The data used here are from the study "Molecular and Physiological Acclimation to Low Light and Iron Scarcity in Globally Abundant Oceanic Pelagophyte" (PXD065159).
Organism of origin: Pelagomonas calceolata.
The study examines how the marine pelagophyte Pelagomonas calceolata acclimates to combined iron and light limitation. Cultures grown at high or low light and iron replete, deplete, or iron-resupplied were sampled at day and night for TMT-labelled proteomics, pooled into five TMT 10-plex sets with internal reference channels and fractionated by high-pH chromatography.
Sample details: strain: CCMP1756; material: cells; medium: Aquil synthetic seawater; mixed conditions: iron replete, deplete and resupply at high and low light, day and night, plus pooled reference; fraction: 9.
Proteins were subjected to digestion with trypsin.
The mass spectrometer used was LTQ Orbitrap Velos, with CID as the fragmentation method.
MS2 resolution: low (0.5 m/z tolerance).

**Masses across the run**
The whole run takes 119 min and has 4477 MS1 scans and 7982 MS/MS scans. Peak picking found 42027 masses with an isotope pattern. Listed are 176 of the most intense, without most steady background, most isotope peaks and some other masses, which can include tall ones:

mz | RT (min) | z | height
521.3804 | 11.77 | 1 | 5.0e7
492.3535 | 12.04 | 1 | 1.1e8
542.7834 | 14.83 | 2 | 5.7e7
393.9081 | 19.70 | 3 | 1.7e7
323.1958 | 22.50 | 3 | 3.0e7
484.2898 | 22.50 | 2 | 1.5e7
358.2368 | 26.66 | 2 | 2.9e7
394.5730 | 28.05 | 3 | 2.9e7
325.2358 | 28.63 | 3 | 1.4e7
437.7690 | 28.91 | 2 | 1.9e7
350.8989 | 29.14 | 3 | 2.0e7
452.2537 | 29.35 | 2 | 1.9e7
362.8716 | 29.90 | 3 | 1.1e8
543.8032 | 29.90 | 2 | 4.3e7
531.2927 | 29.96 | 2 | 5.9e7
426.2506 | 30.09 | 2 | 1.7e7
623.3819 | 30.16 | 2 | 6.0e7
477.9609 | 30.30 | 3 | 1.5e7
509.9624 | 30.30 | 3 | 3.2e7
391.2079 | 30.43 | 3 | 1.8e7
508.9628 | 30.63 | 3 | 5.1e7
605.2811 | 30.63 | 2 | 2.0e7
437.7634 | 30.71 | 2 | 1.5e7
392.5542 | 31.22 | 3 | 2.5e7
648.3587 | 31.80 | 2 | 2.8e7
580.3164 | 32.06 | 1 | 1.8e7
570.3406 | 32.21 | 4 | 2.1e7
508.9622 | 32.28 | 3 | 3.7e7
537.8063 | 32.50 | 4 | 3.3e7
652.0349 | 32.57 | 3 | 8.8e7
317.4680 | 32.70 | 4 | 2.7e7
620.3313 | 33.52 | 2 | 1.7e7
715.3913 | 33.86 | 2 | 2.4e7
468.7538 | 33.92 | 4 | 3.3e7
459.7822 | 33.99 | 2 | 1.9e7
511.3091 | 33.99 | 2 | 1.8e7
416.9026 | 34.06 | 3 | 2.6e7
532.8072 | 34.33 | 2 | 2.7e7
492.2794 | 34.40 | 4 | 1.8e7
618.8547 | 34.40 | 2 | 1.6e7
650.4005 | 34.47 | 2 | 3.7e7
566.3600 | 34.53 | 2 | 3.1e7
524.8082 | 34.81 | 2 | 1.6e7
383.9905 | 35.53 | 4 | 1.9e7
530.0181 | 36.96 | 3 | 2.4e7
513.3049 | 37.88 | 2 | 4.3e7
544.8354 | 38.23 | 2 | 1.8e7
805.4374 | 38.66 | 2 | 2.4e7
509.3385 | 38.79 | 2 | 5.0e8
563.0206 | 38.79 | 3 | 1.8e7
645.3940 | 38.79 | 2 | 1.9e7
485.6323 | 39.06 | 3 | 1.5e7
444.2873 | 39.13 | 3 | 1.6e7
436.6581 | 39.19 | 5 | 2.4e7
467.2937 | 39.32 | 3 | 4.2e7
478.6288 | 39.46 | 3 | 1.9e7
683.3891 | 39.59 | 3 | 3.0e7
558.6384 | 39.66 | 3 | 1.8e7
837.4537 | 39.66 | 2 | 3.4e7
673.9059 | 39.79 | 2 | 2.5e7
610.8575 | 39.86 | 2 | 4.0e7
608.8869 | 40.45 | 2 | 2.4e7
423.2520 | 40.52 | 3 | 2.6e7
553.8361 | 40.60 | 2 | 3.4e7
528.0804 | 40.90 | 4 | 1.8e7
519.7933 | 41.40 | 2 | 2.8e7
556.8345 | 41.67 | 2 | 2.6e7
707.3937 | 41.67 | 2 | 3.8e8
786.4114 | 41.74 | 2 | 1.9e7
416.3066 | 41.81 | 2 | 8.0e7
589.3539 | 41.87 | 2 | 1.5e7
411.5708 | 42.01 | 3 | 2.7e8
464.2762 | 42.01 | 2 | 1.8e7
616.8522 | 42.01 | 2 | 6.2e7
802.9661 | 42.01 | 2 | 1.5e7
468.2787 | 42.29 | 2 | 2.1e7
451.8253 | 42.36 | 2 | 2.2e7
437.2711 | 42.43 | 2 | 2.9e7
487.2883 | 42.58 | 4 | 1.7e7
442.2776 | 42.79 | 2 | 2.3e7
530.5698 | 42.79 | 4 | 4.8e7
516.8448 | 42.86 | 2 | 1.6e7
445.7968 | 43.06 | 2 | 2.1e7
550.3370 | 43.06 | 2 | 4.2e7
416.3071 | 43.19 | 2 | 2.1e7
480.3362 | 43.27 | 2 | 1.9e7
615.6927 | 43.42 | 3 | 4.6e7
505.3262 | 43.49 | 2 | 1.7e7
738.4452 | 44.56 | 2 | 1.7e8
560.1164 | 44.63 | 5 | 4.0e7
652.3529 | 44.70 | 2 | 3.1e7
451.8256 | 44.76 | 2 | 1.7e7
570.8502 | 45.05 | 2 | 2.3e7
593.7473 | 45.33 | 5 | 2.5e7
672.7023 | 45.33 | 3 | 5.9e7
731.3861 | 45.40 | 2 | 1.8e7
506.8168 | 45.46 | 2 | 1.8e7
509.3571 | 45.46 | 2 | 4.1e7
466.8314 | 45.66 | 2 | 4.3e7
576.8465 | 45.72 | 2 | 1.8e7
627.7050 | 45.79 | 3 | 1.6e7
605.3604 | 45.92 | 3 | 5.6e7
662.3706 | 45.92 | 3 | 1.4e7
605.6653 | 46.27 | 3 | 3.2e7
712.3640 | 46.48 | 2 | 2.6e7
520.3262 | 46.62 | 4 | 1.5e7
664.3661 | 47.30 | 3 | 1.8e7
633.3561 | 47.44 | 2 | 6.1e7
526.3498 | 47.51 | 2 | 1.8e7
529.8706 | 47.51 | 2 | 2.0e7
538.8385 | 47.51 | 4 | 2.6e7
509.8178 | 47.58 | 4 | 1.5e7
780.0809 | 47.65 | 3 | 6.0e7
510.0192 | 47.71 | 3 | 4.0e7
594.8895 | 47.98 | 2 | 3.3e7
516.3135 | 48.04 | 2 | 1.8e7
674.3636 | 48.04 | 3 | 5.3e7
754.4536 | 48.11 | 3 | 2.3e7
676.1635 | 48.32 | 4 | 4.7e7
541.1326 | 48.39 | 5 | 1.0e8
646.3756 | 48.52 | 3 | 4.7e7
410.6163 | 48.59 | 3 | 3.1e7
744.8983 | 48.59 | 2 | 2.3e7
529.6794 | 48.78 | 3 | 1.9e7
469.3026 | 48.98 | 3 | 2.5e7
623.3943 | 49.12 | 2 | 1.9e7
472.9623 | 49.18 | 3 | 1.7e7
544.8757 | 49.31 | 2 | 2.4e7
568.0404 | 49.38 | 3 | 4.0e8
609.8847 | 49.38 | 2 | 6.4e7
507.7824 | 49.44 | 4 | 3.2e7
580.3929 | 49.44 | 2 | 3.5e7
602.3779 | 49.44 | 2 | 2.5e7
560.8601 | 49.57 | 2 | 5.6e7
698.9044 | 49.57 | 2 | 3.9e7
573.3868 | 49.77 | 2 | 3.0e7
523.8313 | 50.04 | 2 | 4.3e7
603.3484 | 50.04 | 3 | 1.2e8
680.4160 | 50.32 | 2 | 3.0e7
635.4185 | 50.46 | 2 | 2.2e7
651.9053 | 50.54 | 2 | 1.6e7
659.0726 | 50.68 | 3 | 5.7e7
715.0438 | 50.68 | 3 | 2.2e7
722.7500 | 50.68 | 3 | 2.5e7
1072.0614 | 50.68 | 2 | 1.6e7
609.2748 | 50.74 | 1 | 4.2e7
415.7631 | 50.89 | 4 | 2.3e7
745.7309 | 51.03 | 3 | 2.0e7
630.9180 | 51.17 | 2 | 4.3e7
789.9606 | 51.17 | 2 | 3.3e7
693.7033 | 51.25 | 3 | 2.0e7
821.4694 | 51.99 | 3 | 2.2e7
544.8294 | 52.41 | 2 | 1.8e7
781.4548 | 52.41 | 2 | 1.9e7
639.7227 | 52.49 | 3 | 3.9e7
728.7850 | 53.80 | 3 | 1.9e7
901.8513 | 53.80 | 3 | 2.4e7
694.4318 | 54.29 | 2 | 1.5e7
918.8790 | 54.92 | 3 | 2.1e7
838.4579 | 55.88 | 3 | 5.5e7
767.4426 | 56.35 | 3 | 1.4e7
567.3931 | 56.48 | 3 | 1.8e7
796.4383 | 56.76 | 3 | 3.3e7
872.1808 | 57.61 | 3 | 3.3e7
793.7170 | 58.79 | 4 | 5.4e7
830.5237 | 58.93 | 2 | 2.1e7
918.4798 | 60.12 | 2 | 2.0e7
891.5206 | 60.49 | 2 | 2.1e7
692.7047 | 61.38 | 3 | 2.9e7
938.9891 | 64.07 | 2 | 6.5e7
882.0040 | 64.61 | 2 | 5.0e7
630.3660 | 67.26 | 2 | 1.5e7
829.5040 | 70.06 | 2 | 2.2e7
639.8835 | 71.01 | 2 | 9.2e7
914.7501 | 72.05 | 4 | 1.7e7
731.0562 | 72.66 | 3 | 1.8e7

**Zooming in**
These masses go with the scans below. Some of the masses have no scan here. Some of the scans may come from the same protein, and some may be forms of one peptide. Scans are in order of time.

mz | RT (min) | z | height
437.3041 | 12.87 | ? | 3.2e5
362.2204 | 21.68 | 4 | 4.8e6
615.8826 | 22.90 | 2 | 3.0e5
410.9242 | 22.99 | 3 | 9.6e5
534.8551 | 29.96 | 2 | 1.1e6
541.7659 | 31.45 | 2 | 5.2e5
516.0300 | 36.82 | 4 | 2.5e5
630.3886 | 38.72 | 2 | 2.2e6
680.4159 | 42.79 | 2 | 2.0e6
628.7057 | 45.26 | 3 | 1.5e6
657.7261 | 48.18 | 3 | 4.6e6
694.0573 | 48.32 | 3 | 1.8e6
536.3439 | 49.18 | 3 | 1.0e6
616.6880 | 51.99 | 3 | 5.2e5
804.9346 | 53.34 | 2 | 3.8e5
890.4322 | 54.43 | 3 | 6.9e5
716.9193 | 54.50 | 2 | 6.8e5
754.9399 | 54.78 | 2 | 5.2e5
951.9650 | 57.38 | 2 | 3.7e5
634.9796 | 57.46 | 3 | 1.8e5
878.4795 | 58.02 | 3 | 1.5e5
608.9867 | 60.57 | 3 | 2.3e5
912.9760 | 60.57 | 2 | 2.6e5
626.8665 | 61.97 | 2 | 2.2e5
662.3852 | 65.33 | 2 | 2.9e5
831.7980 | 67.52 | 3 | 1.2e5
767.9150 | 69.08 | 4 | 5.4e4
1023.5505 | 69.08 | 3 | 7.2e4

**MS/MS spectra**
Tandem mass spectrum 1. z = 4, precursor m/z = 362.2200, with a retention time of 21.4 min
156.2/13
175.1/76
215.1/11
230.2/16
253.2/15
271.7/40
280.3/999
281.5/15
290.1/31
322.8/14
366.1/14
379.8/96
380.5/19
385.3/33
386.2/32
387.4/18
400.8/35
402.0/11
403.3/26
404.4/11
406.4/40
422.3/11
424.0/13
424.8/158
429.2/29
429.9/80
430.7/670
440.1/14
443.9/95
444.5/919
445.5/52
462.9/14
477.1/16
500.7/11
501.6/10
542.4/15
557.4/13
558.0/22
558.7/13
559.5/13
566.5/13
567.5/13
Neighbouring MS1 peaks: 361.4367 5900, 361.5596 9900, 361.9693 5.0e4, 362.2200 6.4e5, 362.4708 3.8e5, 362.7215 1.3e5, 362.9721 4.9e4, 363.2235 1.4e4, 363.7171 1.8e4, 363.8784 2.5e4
Identified fragments: no assignments
Best hit: unidentified

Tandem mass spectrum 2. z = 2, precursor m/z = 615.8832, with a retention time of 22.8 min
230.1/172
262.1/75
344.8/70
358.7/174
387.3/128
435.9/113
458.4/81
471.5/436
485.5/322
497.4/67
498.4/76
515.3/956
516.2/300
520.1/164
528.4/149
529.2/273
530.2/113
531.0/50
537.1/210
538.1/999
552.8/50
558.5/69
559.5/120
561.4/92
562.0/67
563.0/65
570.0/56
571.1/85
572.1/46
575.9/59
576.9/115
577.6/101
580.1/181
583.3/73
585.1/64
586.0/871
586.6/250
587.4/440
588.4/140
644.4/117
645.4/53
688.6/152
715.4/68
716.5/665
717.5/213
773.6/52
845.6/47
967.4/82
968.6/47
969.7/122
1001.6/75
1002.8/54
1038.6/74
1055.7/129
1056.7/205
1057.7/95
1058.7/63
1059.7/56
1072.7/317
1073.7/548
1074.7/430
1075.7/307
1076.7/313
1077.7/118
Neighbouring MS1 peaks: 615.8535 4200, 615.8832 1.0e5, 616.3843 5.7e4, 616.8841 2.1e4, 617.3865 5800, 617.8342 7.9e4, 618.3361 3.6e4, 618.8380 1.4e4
Identified fragments:
262.1: y2
458.4: y4
515.3: y5
644.4: y6
587.4: b1
716.5: b2
773.6: b3
435.9: b4++
969.7: b5
485.5: b5++
1056.7: b6
497.4: y5-H2O
498.4: y5-NH3
1038.6: b6-H2O
559.5: a1
688.6: a2
516.2: y5 isotope
588.4: b1 isotope
645.4: y6 isotope
717.5: b2 isotope
1057.7: b6 isotope
Best hit: [TMT6plex]-K[TMT6plex]EGPVSR
Certainty: 0.99

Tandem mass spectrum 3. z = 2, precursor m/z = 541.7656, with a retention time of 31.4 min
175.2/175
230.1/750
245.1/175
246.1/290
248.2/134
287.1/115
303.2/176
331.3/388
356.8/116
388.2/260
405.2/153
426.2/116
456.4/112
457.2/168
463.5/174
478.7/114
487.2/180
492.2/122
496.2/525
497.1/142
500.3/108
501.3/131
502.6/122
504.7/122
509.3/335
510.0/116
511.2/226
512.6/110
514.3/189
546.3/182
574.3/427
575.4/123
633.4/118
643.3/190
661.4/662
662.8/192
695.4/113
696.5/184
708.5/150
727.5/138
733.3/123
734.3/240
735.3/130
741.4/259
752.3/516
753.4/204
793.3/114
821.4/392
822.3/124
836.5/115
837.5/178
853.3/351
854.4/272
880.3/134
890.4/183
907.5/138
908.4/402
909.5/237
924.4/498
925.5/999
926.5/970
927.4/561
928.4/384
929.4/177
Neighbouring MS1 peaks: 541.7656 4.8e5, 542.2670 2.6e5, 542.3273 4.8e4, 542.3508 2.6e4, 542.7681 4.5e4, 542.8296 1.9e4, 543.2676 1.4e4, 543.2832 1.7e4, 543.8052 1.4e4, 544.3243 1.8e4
Identified fragments:
175.2: y1
509.3: y4
695.4: y5
752.3: y6
331.3: b1
388.2: b2
574.3: b3
661.4: b4
821.4: b5
908.4: b6
245.1: y2-NH3
405.2: y3-NH3
734.3: y6-H2O
643.3: b4-H2O
890.4: b6-H2O
303.2: a1
546.3: a3
575.4: b3 isotope
753.4: y6 isotope
822.3: b5 isotope
909.5: b6 isotope
Best hit: [TMT6plex]-TGWSC[Carbamidomethyl]SR
Certainty: 0.99

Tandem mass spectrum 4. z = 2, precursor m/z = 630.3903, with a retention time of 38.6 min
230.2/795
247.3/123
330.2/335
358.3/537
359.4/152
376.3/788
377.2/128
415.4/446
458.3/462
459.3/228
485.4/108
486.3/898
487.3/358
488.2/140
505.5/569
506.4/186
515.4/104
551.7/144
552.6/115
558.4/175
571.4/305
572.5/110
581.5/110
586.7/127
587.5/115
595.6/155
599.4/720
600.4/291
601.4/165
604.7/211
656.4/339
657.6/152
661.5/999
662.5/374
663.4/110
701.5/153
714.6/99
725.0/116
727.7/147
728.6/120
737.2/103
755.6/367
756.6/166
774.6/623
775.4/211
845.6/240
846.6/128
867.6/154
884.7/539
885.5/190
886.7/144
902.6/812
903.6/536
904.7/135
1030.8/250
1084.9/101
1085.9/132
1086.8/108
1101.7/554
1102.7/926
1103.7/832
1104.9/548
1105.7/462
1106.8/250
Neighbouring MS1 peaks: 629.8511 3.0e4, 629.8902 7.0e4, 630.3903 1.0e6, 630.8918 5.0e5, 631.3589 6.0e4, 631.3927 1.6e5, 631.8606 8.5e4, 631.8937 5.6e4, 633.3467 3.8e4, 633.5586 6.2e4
Identified fragments:
376.3: y1
505.5: y2
661.5: y4
774.6: y5
845.6: y6
902.6: y7
358.3: b1
415.4: b2
486.3: b3
599.4: b4
656.4: b5
755.6: b6
581.5: b4-H2O
867.6: b7-NH3
330.2: a1
458.3: a3
359.4: b1 isotope
377.2: y1 isotope
487.3: b3 isotope
506.4: y2 isotope
600.4: b4 isotope
657.6: b5 isotope
662.5: y4 isotope
775.4: y5 isotope
846.6: y6 isotope
903.6: y7 isotope
Best hit: [TMT6plex]-QGALGVEK[TMT6plex]
Certainty: 0.99

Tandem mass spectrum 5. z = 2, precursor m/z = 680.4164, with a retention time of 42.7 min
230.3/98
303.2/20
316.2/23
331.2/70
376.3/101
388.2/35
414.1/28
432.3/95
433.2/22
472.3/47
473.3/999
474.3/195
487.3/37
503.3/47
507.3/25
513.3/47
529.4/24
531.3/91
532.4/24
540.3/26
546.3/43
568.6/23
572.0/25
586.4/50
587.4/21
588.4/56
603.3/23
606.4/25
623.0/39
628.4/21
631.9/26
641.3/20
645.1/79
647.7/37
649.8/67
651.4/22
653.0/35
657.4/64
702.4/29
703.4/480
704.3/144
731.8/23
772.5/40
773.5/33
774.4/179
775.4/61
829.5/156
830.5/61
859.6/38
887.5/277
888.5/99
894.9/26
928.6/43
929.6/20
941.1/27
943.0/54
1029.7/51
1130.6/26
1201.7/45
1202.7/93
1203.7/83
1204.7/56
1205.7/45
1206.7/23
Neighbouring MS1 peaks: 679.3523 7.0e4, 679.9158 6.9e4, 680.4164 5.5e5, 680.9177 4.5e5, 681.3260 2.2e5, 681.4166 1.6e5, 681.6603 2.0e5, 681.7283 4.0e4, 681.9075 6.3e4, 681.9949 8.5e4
Identified fragments:
376.3: y1
473.3: y2
586.4: y3
657.4: y4
772.5: y5
829.5: y6
928.6: y7
1029.7: y8
331.2: b1
432.3: b2
531.3: b3
588.4: b4
703.4: b5
774.4: b6
887.5: b7
513.3: b3-H2O
303.2: a1
503.3: a3
859.6: a7
433.2: b2 isotope
474.3: y2 isotope
532.4: b3 isotope
587.4: y3 isotope
704.3: b5 isotope
775.4: b6 isotope
830.5: y6 isotope
888.5: b7 isotope
929.6: y7 isotope
Best hit: [TMT6plex]-TTVGDALPK[TMT6plex]
Certainty: 0.99

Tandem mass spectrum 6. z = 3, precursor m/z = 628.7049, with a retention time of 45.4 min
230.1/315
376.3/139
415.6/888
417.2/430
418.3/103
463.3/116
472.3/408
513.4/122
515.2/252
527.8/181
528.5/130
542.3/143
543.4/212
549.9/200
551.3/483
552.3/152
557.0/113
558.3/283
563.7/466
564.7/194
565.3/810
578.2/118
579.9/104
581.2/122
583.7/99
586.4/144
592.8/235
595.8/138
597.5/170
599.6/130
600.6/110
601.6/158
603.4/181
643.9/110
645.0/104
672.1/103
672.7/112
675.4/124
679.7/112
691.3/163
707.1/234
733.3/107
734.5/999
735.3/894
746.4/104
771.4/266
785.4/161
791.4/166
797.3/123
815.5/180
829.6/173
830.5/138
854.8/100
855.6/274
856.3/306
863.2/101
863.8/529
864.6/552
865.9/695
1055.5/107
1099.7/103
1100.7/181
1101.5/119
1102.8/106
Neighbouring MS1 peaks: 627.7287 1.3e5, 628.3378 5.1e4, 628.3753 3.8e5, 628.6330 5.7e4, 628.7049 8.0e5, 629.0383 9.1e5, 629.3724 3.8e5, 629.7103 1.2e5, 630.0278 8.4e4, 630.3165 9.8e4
Identified fragments:
417.2: y3
1055.5: y9
528.5: y9++
707.1: y10++
771.4: y11++
472.3: b2
829.6: b3
563.7: b6++
734.5: b9++
855.6: b11++
415.6: y7++ or b3++
418.3: y3 isotope
Best hit: [TMT6plex]-IEK[TMT6plex]PQAVQDIER
Certainty: 0.65

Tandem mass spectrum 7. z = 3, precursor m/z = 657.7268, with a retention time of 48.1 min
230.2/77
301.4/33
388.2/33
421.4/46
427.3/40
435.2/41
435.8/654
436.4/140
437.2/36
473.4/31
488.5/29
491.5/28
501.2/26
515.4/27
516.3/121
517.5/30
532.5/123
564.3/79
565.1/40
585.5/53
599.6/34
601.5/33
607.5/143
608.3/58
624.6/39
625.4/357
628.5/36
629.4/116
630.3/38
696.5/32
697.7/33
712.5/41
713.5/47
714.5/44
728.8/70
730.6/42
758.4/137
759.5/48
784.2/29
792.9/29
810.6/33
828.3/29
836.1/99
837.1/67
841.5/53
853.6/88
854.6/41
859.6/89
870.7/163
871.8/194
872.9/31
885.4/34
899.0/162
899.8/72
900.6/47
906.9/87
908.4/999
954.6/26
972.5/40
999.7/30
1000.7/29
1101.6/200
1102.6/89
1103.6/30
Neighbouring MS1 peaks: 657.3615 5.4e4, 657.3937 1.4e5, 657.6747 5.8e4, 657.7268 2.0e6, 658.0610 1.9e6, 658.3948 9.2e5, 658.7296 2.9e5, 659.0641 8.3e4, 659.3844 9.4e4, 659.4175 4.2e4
Identified fragments:
532.5: y2
870.7: y5
435.8: y5++
999.7: y6
607.5: y8++
836.1: y12++
388.2: b2
516.3: b3
629.4: b4
758.4: b5
859.6: b6
972.5: b7
1101.6: b8
899.0: b12++
515.4: y2-NH3
628.5: y3-NH3
853.6: y5-NH3
841.5: b6-H2O
954.6: b7-H2O
517.5: b3 isotope
630.3: b4 isotope
759.5: b5 isotope
854.6: y5-NH3 isotope
1102.6: b8 isotope
Best hit: [TMT6plex]-ASQLETLEPQLK[TMT6plex]R
Certainty: 0.99

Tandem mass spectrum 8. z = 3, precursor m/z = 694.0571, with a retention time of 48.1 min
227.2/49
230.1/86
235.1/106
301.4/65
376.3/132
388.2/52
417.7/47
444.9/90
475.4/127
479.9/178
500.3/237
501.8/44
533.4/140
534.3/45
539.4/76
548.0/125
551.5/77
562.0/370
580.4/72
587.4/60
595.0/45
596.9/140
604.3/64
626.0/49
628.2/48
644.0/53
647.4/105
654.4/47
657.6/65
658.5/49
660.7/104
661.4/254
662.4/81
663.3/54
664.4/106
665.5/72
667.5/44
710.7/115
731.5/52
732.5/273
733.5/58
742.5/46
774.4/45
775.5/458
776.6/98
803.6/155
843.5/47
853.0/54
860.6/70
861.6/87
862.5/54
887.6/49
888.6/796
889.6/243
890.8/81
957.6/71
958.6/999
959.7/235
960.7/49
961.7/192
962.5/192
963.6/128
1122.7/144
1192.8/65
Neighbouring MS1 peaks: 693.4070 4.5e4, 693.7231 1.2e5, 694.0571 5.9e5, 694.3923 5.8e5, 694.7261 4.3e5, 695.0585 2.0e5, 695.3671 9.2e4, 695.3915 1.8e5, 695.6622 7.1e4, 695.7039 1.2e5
Identified fragments:
376.3: y1
475.4: y2
604.3: y3
661.4: y4
732.5: y5
861.6: y6
958.6: y7
479.9: y7++
1192.8: y9
596.9: y9++
301.4: b1
500.3: b3
647.4: b4
775.5: b5
888.6: b6
444.9: b6++
1122.7: b8
562.0: b8++
710.7: b11++
803.6: b13++
853.0: b14++
843.5: y6-H2O
539.4: y8-H2O++
860.6: a6
662.4: y4 isotope
733.5: y5 isotope
776.6: b5 isotope
862.5: y6 isotope
889.6: b6 isotope
959.7: y7 isotope
Best hit: [TMT6plex]-AAQFQLPHPEAGEVK[TMT6plex]
Certainty: 0.99

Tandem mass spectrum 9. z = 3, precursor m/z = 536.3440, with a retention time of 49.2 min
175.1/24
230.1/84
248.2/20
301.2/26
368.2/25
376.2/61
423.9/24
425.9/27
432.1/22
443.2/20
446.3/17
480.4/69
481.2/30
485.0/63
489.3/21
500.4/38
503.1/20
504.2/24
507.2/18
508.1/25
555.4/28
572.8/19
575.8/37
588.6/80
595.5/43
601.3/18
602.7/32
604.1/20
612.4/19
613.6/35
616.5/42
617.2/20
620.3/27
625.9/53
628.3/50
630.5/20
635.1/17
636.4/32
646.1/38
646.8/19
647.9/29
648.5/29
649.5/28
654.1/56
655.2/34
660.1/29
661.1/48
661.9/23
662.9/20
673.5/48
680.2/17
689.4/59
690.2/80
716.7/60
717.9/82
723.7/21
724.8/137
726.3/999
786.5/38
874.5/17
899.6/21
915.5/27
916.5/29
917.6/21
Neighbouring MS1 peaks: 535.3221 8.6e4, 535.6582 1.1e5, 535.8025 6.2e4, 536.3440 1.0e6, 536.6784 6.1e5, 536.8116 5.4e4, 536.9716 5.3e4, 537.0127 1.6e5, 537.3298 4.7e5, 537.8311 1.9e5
Identified fragments:
376.2: y1
480.4: y4++
654.1: y7++
301.2: b1
432.1: b2
648.5: b4
874.5: b6
616.5: b7++
Best hit: [TMT6plex]-AMSELLK[TMT6plex]K[TMT6plex]
Certainty: 0.90

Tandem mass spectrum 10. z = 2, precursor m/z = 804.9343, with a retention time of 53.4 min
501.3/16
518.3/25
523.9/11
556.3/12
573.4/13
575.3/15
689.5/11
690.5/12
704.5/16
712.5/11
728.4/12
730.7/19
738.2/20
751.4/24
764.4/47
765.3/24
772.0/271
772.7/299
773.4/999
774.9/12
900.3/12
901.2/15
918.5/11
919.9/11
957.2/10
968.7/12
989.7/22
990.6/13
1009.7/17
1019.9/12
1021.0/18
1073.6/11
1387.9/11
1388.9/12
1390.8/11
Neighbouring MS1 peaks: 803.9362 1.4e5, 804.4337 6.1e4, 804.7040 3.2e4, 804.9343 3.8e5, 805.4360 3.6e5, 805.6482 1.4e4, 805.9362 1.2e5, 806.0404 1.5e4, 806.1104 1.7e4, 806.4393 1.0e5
Identified fragments:
518.3: y4
989.7: y9
764.4: a5
990.6: y9 isotope
Best hit: [TMT6plex]-NM[Oxidation]EATLSVPVFR
Certainty: 0.90

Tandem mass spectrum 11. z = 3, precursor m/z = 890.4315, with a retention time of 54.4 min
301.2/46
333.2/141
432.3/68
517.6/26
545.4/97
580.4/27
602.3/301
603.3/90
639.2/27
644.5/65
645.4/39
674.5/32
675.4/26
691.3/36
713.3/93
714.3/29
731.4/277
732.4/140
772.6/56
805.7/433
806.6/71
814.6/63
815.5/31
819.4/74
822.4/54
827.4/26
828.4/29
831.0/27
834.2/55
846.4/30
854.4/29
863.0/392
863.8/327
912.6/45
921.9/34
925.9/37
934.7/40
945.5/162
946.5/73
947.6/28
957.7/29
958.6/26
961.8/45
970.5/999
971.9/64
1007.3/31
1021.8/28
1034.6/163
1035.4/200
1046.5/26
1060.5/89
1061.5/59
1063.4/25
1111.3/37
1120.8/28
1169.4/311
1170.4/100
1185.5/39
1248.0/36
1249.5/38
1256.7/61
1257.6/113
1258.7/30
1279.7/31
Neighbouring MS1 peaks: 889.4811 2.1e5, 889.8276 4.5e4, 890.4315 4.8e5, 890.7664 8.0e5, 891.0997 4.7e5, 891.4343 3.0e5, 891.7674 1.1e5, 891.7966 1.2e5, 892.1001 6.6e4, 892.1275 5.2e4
Identified fragments:
333.2: y3
602.3: y6
731.4: y7
846.4: y8
945.5: y9
1060.5: y10
301.2: b1
432.3: b2
545.4: b3
644.5: b4
772.6: b5
957.7: b7
674.5: b10++
805.7: b12++
863.0: b13++
1034.6: b16++
1169.4: b19++
713.3: y7-H2O
828.4: y8-H2O
603.3: y6 isotope
732.4: y7 isotope
946.5: y9 isotope
1061.5: y10 isotope
Best hit: [TMT6plex]-AMLVQGQSFRFDDVDEPGDASR
Certainty: 0.99

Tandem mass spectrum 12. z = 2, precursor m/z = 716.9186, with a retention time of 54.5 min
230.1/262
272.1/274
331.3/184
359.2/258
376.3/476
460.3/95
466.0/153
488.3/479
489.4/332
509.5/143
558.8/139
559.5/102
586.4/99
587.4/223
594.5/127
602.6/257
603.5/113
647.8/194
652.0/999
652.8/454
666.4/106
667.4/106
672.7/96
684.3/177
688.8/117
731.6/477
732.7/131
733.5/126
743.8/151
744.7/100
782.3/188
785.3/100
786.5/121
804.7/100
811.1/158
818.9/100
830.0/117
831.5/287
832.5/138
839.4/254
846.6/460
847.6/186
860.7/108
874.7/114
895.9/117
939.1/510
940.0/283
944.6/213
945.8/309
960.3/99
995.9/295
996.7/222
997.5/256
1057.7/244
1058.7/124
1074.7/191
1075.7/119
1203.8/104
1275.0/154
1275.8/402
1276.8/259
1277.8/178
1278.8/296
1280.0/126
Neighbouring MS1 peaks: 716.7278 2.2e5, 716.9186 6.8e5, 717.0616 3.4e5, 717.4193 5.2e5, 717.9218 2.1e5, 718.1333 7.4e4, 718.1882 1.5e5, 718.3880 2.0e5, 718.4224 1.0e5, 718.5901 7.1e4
Identified fragments:
376.3: y1
602.6: y3
731.6: y4
846.6: y5
945.8: y6
1074.7: y7
359.2: b1
488.3: b2
587.4: b3
831.5: b5
944.6: b6
331.3: a1
460.3: a2
559.5: a3
1057.7: b7 or y7-NH3
603.5: y3 isotope
732.7: y4 isotope
832.5: b5 isotope
847.6: y5 isotope
1075.7: y7 isotope
Best hit: [TMT6plex]-EEVDELLK[TMT6plex]
Certainty: 0.99

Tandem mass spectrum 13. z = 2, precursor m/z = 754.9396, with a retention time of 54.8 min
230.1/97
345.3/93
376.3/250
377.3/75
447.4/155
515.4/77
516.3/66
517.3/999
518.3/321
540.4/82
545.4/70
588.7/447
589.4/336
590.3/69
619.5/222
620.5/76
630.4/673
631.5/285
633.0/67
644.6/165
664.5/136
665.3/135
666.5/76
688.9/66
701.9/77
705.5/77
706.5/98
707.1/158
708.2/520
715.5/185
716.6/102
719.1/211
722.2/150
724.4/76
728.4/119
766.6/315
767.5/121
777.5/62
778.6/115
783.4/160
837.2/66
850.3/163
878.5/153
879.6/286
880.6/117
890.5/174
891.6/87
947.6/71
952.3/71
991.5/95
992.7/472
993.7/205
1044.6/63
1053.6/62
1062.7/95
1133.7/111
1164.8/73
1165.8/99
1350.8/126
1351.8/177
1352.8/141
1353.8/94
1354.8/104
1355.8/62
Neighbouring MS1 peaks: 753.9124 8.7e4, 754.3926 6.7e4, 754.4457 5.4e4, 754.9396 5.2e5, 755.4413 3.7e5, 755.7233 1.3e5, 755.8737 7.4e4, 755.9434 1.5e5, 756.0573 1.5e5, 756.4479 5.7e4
Identified fragments:
376.3: y1
447.4: y2
619.5: y4
766.6: y5
879.6: y6
992.7: y7
1164.8: y9
345.3: b1
517.3: b3
630.4: b4
890.5: b6
991.5: b7
1062.7: b8
1133.7: b9
545.4: y8-H2O++
1044.6: b8-H2O
377.3: y1 isotope
620.5: y4 isotope
631.5: b4 isotope
767.5: y5 isotope
880.6: y6 isotope
891.6: b6 isotope
993.7: y7 isotope
Best hit: [TMT6plex]-DGDLIFTAAK[TMT6plex]
Certainty: 0.99

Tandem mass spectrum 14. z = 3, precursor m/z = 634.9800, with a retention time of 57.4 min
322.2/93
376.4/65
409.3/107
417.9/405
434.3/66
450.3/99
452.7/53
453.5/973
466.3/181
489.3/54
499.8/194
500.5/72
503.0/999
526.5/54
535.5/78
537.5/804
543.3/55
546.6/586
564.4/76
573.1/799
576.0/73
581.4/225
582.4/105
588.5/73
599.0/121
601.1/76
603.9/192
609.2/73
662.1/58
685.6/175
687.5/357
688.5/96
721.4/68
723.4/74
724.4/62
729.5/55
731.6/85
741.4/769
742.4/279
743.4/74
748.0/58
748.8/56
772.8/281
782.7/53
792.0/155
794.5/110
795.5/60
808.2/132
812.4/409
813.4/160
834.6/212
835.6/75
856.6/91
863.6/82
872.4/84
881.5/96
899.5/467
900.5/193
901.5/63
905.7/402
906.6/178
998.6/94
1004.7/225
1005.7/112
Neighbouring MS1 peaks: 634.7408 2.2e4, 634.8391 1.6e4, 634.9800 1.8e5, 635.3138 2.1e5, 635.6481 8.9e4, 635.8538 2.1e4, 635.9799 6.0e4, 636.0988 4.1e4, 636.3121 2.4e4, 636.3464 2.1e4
Identified fragments:
322.2: y2
409.3: y3
466.3: y4
581.4: y5
741.4: y6
812.4: y7
899.5: y8
450.3: y8++
998.6: y9
499.8: y9++
535.5: y10++
588.5: b4
687.5: b5
834.6: b6
417.9: b6++
905.7: b7
453.5: b7++
1004.7: b8
503.0: b8++
546.6: b9++
662.1: b11++
748.0: b13++
564.4: y5-NH3
723.4: y6-H2O
794.5: y7-H2O
881.5: y8-H2O
537.5: b9-H2O++
573.1: b10-H2O++
582.4: y5 isotope
688.5: b5 isotope
742.4: y6 isotope
795.5: y7-H2O isotope
813.4: y7 isotope
835.6: b6 isotope
900.5: y8 isotope
906.6: b7 isotope
1005.7: b8 isotope
Best hit: [TMT6plex]-GVSDVFAVSAC[Carbamidomethyl]DGSFR
Certainty: 0.99

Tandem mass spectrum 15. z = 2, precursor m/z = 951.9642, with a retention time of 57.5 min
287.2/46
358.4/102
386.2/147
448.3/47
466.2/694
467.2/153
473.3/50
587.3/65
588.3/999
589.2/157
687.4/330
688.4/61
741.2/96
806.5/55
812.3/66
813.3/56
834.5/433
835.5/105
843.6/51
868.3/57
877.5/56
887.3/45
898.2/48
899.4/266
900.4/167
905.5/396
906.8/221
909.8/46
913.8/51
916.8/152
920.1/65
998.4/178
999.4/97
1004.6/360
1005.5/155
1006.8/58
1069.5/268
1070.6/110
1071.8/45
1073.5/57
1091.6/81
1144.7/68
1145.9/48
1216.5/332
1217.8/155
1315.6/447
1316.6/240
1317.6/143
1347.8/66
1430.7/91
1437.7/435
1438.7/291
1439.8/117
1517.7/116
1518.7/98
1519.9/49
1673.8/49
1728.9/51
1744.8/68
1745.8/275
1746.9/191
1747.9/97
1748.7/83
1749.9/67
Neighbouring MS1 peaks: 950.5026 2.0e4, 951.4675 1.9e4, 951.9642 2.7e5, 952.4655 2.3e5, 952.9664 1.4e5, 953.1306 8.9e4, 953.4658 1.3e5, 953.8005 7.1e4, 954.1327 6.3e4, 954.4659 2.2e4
Same neutral mass as scan 14, in a different charge state and at about the same time. Shared peaks include that scan's b6, b7, b8, y4, y6, y7, y8 and y9.
Identified fragments:
466.2: y4
741.2: y6
812.3: y7
899.4: y8
998.4: y9
1069.5: y10
1216.5: y11
1315.6: y12
1430.7: y13
1517.7: y14
287.2: b1
386.2: b2
473.3: b3
588.3: b4
687.4: b5
834.5: b6
905.5: b7
1004.6: b8
1091.6: b9
1437.7: b12
1728.9: b15
448.3: y4-H2O
1073.5: b9-H2O
1144.7: b10-H2O
358.4: a2
806.5: a6
877.5: a7
467.2: y4 isotope
589.2: b4 isotope
688.4: b5 isotope
835.5: b6 isotope
900.4: y8 isotope
999.4: y9 isotope
1005.5: b8 isotope
1070.6: y10 isotope
1316.6: y12 isotope
1438.7: b12 isotope
1518.7: y14 isotope
Best hit: [TMT6plex]-GVSDVFAVSAC[Carbamidomethyl]DGSFR
Certainty: 0.99

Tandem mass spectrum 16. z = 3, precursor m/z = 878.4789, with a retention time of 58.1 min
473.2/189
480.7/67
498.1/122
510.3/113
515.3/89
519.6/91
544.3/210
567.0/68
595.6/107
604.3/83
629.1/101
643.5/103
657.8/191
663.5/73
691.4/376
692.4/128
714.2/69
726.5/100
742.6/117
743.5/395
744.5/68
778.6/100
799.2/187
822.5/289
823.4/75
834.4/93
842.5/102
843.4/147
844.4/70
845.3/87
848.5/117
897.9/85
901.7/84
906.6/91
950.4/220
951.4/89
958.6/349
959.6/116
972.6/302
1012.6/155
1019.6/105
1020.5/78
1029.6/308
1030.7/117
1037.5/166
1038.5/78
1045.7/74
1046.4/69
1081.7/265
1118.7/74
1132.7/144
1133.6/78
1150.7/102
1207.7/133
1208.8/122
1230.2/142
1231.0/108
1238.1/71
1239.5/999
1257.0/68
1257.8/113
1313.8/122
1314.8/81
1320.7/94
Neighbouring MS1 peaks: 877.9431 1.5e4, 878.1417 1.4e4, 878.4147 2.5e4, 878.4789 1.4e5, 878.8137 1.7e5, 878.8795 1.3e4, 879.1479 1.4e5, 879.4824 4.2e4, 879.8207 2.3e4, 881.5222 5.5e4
Identified fragments:
743.5: y5
901.7: y7
958.6: y8
1029.6: y9
629.1: y12++
1313.8: y13
714.2: y14++
742.6: y15++
799.2: y16++
842.5: y17++
906.6: y18++
1045.7: y20++
473.2: b2
544.3: b3
691.4: b4
822.5: b5
950.4: b6
1037.5: b7
1150.7: b8
1207.7: b9
1320.7: b10
1230.2: b22++
726.5: y5-NH3
1012.6: y9-NH3
1019.6: b7-H2O
515.3: y9++ or y2-NH3
692.4: b4 isotope
744.5: y5 isotope
823.4: b5 isotope
951.4: b6 isotope
959.6: y8 isotope
1030.7: y9 isotope
1038.5: b7 isotope
1208.8: b9 isotope
1314.8: y13 isotope
Best hit: [TMT6plex]-NEAFMQSLGLGGGLAGGTPGGK[TMT6plex]R
Certainty: 0.99

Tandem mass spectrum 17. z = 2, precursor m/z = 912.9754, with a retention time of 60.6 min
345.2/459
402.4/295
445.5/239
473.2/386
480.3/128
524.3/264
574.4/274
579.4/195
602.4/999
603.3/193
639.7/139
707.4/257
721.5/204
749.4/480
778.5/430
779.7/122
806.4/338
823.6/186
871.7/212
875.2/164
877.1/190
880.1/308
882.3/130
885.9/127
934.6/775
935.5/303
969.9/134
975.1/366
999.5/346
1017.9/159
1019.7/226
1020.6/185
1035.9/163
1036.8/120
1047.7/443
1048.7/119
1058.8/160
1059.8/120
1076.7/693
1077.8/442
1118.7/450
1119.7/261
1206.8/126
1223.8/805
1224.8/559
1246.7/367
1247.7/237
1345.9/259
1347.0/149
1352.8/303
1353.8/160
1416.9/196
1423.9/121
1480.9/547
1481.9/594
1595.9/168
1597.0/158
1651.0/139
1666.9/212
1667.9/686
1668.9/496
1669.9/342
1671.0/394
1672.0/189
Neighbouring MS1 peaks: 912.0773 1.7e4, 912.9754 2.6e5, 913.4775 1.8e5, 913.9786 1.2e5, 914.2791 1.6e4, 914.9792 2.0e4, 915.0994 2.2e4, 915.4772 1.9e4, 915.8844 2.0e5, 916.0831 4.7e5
Identified fragments:
480.3: y4
579.4: y5
707.4: y6
778.5: y7
1019.7: y9
1076.7: y10
1223.8: y11
1352.8: y12
1423.9: y13
1480.9: y14
345.2: b1
402.4: b2
473.2: b3
602.4: b4
749.4: b5
806.4: b6
934.6: b7
1047.7: b8
1118.7: b9
1246.7: b10
1345.9: b11
1416.9: b12
1651.0: b14
1058.8: y10-H2O
1206.8: y11-NH3
445.5: a3
574.4: a4
721.5: a5
603.3: b4 isotope
935.5: b7 isotope
1020.6: y9 isotope
1048.7: b8 isotope
1059.8: y10-H2O isotope
1077.8: y10 isotope
1119.7: b9 isotope
1224.8: y11 isotope
1247.7: b10 isotope
1347.0: b11 isotope
1353.8: y12 isotope
1481.9: y14 isotope
Best hit: [TMT6plex]-DGAEFGQLAQVASFR
Certainty: 0.99

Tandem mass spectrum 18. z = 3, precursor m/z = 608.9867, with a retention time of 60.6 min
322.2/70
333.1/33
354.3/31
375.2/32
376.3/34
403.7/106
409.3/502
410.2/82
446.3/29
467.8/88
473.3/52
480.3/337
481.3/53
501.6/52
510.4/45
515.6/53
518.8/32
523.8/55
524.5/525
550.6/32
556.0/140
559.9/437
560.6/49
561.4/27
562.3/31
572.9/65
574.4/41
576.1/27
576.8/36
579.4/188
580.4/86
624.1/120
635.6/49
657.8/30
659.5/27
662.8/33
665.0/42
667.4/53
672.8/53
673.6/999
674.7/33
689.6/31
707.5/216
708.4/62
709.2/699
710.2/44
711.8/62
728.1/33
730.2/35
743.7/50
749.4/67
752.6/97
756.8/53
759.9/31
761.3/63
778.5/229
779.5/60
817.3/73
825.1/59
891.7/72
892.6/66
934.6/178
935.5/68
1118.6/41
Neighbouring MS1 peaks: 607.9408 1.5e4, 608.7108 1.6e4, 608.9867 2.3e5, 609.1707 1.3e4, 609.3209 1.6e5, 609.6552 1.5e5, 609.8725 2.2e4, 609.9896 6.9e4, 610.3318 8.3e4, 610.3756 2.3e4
The same neutral mass as scan 17, at another charge and at about the same time. Shared peaks include that scan's b3, b5, b7, b9, y4, y5, y6 and y7.
Identified fragments:
322.2: y2
409.3: y3
480.3: y4
579.4: y5
707.5: y6
778.5: y7
891.7: y8
446.3: y8++
510.4: y9++
473.3: b3
749.4: b5
403.7: b6++
934.6: b7
467.8: b7++
524.5: b8++
1118.6: b9
559.9: b9++
624.1: b10++
673.6: b11++
709.2: b12++
752.6: b13++
562.3: y5-NH3
410.2: y3 isotope
481.3: y4 isotope
580.4: y5 isotope
708.4: y6 isotope
779.5: y7 isotope
935.5: b7 isotope
Best hit: [TMT6plex]-DGAEFGQLAQVASFR
Certainty: 0.99

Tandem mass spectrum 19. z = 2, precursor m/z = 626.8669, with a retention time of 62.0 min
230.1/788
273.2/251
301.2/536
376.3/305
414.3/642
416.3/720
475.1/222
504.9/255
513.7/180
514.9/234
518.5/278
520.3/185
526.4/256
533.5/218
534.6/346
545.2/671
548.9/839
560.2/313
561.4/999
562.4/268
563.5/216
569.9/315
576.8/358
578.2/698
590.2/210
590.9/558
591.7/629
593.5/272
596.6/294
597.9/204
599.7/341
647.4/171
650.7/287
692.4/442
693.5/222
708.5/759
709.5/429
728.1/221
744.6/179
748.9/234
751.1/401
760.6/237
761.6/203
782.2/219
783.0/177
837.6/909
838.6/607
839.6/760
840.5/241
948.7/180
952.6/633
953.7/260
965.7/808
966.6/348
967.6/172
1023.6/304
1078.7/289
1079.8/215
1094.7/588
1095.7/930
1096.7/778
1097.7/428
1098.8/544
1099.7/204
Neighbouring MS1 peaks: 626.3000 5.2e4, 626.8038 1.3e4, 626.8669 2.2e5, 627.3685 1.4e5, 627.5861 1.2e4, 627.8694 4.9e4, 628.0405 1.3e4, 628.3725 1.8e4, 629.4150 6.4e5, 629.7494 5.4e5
Identified fragments:
416.3: y3
545.2: y4
692.4: y5
839.6: y6
952.6: y7
301.2: b1
414.3: b2
561.4: b3
708.5: b4
837.6: b5
965.7: b6
1078.7: b7
948.7: b6-NH3
533.5: a3
273.2: a1 or y4++
562.4: b3 isotope
693.5: y5 isotope
709.5: b4 isotope
838.6: b5 isotope
840.5: y6 isotope
953.7: y7 isotope
966.6: b6 isotope
1079.8: b7 isotope
Best hit: [TMT6plex]-ALFFEQLR
Certainty: 0.99

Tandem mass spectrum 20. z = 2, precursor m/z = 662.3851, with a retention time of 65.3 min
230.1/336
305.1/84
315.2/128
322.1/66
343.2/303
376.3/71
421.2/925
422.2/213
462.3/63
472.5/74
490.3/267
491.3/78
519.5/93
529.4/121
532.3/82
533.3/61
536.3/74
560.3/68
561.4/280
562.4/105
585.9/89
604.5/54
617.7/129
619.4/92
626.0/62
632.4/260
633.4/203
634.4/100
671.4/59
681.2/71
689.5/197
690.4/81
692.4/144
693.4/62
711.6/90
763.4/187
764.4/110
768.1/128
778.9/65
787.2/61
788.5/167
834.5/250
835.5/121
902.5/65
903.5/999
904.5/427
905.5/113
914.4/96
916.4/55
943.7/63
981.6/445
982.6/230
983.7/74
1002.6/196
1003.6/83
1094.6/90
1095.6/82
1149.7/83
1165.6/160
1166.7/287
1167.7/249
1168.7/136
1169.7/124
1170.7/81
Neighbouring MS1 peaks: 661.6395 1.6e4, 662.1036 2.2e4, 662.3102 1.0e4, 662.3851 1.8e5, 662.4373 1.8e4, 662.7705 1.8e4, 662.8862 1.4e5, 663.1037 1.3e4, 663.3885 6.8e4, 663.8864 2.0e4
Identified fragments:
322.1: y2
421.2: y3
536.3: y4
692.4: y6
763.4: y7
834.5: y8
981.6: y9
343.2: b1
490.3: b2
561.4: b3
632.4: b4
689.5: b5
788.5: b6
903.5: b7
1002.6: b8
1149.7: b9
472.5: b2-H2O
671.4: b5-H2O
315.2: a1
462.3: a2
604.5: a4
422.2: y3 isotope
562.4: b3 isotope
690.4: b5 isotope
693.4: y6 isotope
764.4: y7 isotope
835.5: y8 isotope
904.5: b7 isotope
982.6: y9 isotope
1003.6: b8 isotope
Best hit: [TMT6plex]-LFAAGVDVFR
Certainty: 0.99

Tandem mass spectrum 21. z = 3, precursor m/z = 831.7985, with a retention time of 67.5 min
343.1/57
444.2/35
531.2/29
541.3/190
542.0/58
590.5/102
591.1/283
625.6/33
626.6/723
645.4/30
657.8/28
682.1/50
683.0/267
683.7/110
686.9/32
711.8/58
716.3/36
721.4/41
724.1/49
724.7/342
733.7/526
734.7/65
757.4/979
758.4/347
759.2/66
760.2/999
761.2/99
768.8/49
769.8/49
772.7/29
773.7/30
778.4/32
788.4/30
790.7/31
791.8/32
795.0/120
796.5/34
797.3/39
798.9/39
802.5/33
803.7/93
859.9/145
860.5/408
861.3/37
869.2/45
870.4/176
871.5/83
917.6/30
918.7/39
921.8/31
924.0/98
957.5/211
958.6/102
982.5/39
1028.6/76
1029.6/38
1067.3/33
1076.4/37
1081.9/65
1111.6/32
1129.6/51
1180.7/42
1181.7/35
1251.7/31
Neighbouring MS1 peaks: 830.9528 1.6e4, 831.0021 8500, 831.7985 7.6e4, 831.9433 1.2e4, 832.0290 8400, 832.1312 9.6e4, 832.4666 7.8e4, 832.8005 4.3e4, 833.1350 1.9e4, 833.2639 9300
Identified fragments:
343.1: y3
444.2: y4
531.2: y5
870.4: y8
957.5: y9
1028.6: y10
1129.6: y11
982.5: b7
541.3: b8++
1180.7: b9
591.1: b9++
1251.7: b10
626.6: b10++
683.0: b11++
733.7: b12++
917.6: b16++
1111.6: y11-H2O
724.7: b12-H2O++
760.2: b13-H2O++
803.7: b14-H2O++
757.4: y7 or b5
859.9: b15-H2O++ or y17-H2O++
871.5: y8 isotope
958.6: y9 isotope
1029.6: y10 isotope
1181.7: b9 isotope
Best hit: [TMT6plex]-VLEDAPQVVALTASLPESTPAR
Certainty: 0.99

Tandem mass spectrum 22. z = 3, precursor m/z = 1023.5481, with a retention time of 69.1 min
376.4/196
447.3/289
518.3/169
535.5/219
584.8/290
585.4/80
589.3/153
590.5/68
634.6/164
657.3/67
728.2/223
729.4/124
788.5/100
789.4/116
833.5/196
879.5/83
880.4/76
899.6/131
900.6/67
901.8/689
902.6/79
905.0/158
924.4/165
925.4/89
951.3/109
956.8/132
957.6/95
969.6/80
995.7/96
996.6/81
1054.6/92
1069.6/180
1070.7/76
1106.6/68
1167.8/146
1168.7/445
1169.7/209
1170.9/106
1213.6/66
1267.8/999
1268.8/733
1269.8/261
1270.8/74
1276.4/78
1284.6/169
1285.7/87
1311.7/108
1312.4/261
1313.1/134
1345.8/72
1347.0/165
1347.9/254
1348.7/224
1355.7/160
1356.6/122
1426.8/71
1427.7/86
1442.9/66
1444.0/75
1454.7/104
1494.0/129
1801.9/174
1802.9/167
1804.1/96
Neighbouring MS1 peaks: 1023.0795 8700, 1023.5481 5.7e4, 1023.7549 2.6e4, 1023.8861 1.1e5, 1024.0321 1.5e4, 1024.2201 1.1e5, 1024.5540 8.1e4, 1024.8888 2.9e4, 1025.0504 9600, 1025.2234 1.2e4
Identified fragments:
376.4: y1
447.3: y2
518.3: y3
833.5: y6
1106.6: y9
788.5: y14++
1801.9: y16
901.8: y16++
951.3: y17++
899.6: b7
1069.6: b9
535.5: b9++
1168.7: b10
1267.8: b11
634.6: b11++
1494.0: b13
1276.4: b24++
1311.7: b25++
589.3: b3 or y4
900.6: b7 isotope
1070.7: b9 isotope
1169.7: b10 isotope
1268.8: b11 isotope
1802.9: y16 isotope
Best hit: [TMT6plex]-VEMPGGVGIVVPEPLTSAAMADEAAAK[TMT6plex]
Certainty: 0.90

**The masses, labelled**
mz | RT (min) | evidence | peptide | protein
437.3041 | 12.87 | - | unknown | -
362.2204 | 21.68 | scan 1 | unknown | -
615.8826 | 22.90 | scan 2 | [TMT6plex]-K[TMT6plex]EGPVSR | Nodulation protein E (A0A7S3ZWU6)
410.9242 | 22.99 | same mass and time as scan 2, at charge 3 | [TMT6plex]-K[TMT6plex]EGPVSR | Nodulation protein E (A0A7S3ZWU6)
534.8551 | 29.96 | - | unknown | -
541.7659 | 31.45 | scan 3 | [TMT6plex]-TGWSC[Carbamidomethyl]SR | Intraflagellar transport protein 80 homolog (A0A7S4E941)
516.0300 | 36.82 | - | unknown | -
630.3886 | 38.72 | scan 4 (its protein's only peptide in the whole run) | [TMT6plex]-QGALGVEK[TMT6plex] | Serine-threonine kinase receptor-associated protein (A0A7S3ZX57) (rests on one peptide)
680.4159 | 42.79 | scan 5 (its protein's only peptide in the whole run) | [TMT6plex]-TTVGDALPK[TMT6plex] | Prefoldin subunit 2 (A0A8J2SCU4) (rests on one peptide)
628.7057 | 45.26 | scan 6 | [TMT6plex]-IEK[TMT6plex]PQAVQDIER (uncertain) | Pyruvate kinase (A0A8J2WSL9), if the peptide is right
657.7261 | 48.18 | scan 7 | [TMT6plex]-ASQLETLEPQLK[TMT6plex]R | Nodulation protein E (A0A7S3ZWU6)
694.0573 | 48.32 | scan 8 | [TMT6plex]-AAQFQLPHPEAGEVK[TMT6plex] | Eukaryotic translation initiation factor 3 subunit I (A0A8J2SAB1)
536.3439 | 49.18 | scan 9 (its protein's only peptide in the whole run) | [TMT6plex]-AMSELLK[TMT6plex]K[TMT6plex] | MI domain-containing protein (A0A7S4E3U3) (rests on one peptide)
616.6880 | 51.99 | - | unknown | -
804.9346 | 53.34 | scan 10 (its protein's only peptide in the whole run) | [TMT6plex]-NM[Oxidation]EATLSVPVFR | Dihydrolipoamide acetyltransferase component of pyruvate dehydrogenase complex (A0A8J2SBT1) (rests on one peptide)
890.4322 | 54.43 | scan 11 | [TMT6plex]-AMLVQGQSFRFDDVDEPGDASR | Pyruvate kinase (A0A8J2WSL9)
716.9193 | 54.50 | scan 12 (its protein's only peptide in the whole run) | [TMT6plex]-EEVDELLK[TMT6plex] | Uncharacterized protein (A0A8J2X085) (rests on one peptide)
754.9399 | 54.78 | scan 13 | [TMT6plex]-DGDLIFTAAK[TMT6plex] | Eukaryotic translation initiation factor 3 subunit I (A0A8J2SAB1)
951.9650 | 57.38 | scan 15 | [TMT6plex]-GVSDVFAVSAC[Carbamidomethyl]DGSFR | Intraflagellar transport protein 80 homolog (A0A7S4E941)
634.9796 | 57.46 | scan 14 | [TMT6plex]-GVSDVFAVSAC[Carbamidomethyl]DGSFR | Intraflagellar transport protein 80 homolog (A0A7S4E941)
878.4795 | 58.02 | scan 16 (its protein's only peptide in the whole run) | [TMT6plex]-NEAFMQSLGLGGGLAGGTPGGK[TMT6plex]R | Uncharacterized protein (A0A7S3ZUQ5) (rests on one peptide)
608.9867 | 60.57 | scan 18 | [TMT6plex]-DGAEFGQLAQVASFR | Intraflagellar transport protein 80 homolog (A0A7S4E941)
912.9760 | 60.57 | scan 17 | [TMT6plex]-DGAEFGQLAQVASFR | Intraflagellar transport protein 80 homolog (A0A7S4E941)
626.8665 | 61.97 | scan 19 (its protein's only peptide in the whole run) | [TMT6plex]-ALFFEQLR | Uncharacterized protein (A0A8J2SDI5) (rests on one peptide)
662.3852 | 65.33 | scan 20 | [TMT6plex]-LFAAGVDVFR | Pyruvate kinase (A0A8J2WSL9)
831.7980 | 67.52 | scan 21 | [TMT6plex]-VLEDAPQVVALTASLPESTPAR | Pyruvate kinase (A0A8J2WSL9)
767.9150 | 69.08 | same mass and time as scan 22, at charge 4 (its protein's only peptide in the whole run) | [TMT6plex]-VEMPGGVGIVVPEPLTSAAMADEAAAK[TMT6plex] | Uroporphyrinogen decarboxylase (URO-D) domain-containing protein (A0A7S4EC73) (rests on one peptide)
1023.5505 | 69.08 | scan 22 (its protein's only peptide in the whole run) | [TMT6plex]-VEMPGGVGIVVPEPLTSAAMADEAAAK[TMT6plex] | Uroporphyrinogen decarboxylase (URO-D) domain-containing protein (A0A7S4EC73) (rests on one peptide)

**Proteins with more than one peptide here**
- Scans 2 and 7: 2 peptides of Nodulation protein E (PCAL00307_LOCUS12065, A0A7S3ZWU6). These scans cover residues 70-82 and 470-476 of its 498 residues.
- Scans 3, 14, 15, 17 and 18: 3 peptides of Intraflagellar transport protein 80 homolog (PCAL00307_LOCUS12788, A0A7S4E941). These scans cover residues 68-83, 253-259 and 544-558 of its 783 residues.
- Scans 8 and 13: 2 peptides of Eukaryotic translation initiation factor 3 subunit I (PECAL_2P05910, A0A8J2SAB1). These scans cover residues 21-30 and 144-158 of its 343 residues.
- Scans 11, 20 and 21: 3 peptides of Pyruvate kinase (PECAL_6P08570, A0A8J2WSL9). These scans cover residues 36-57, 81-90 and 140-161 of its 559 residues. Scan 6 may belong here too.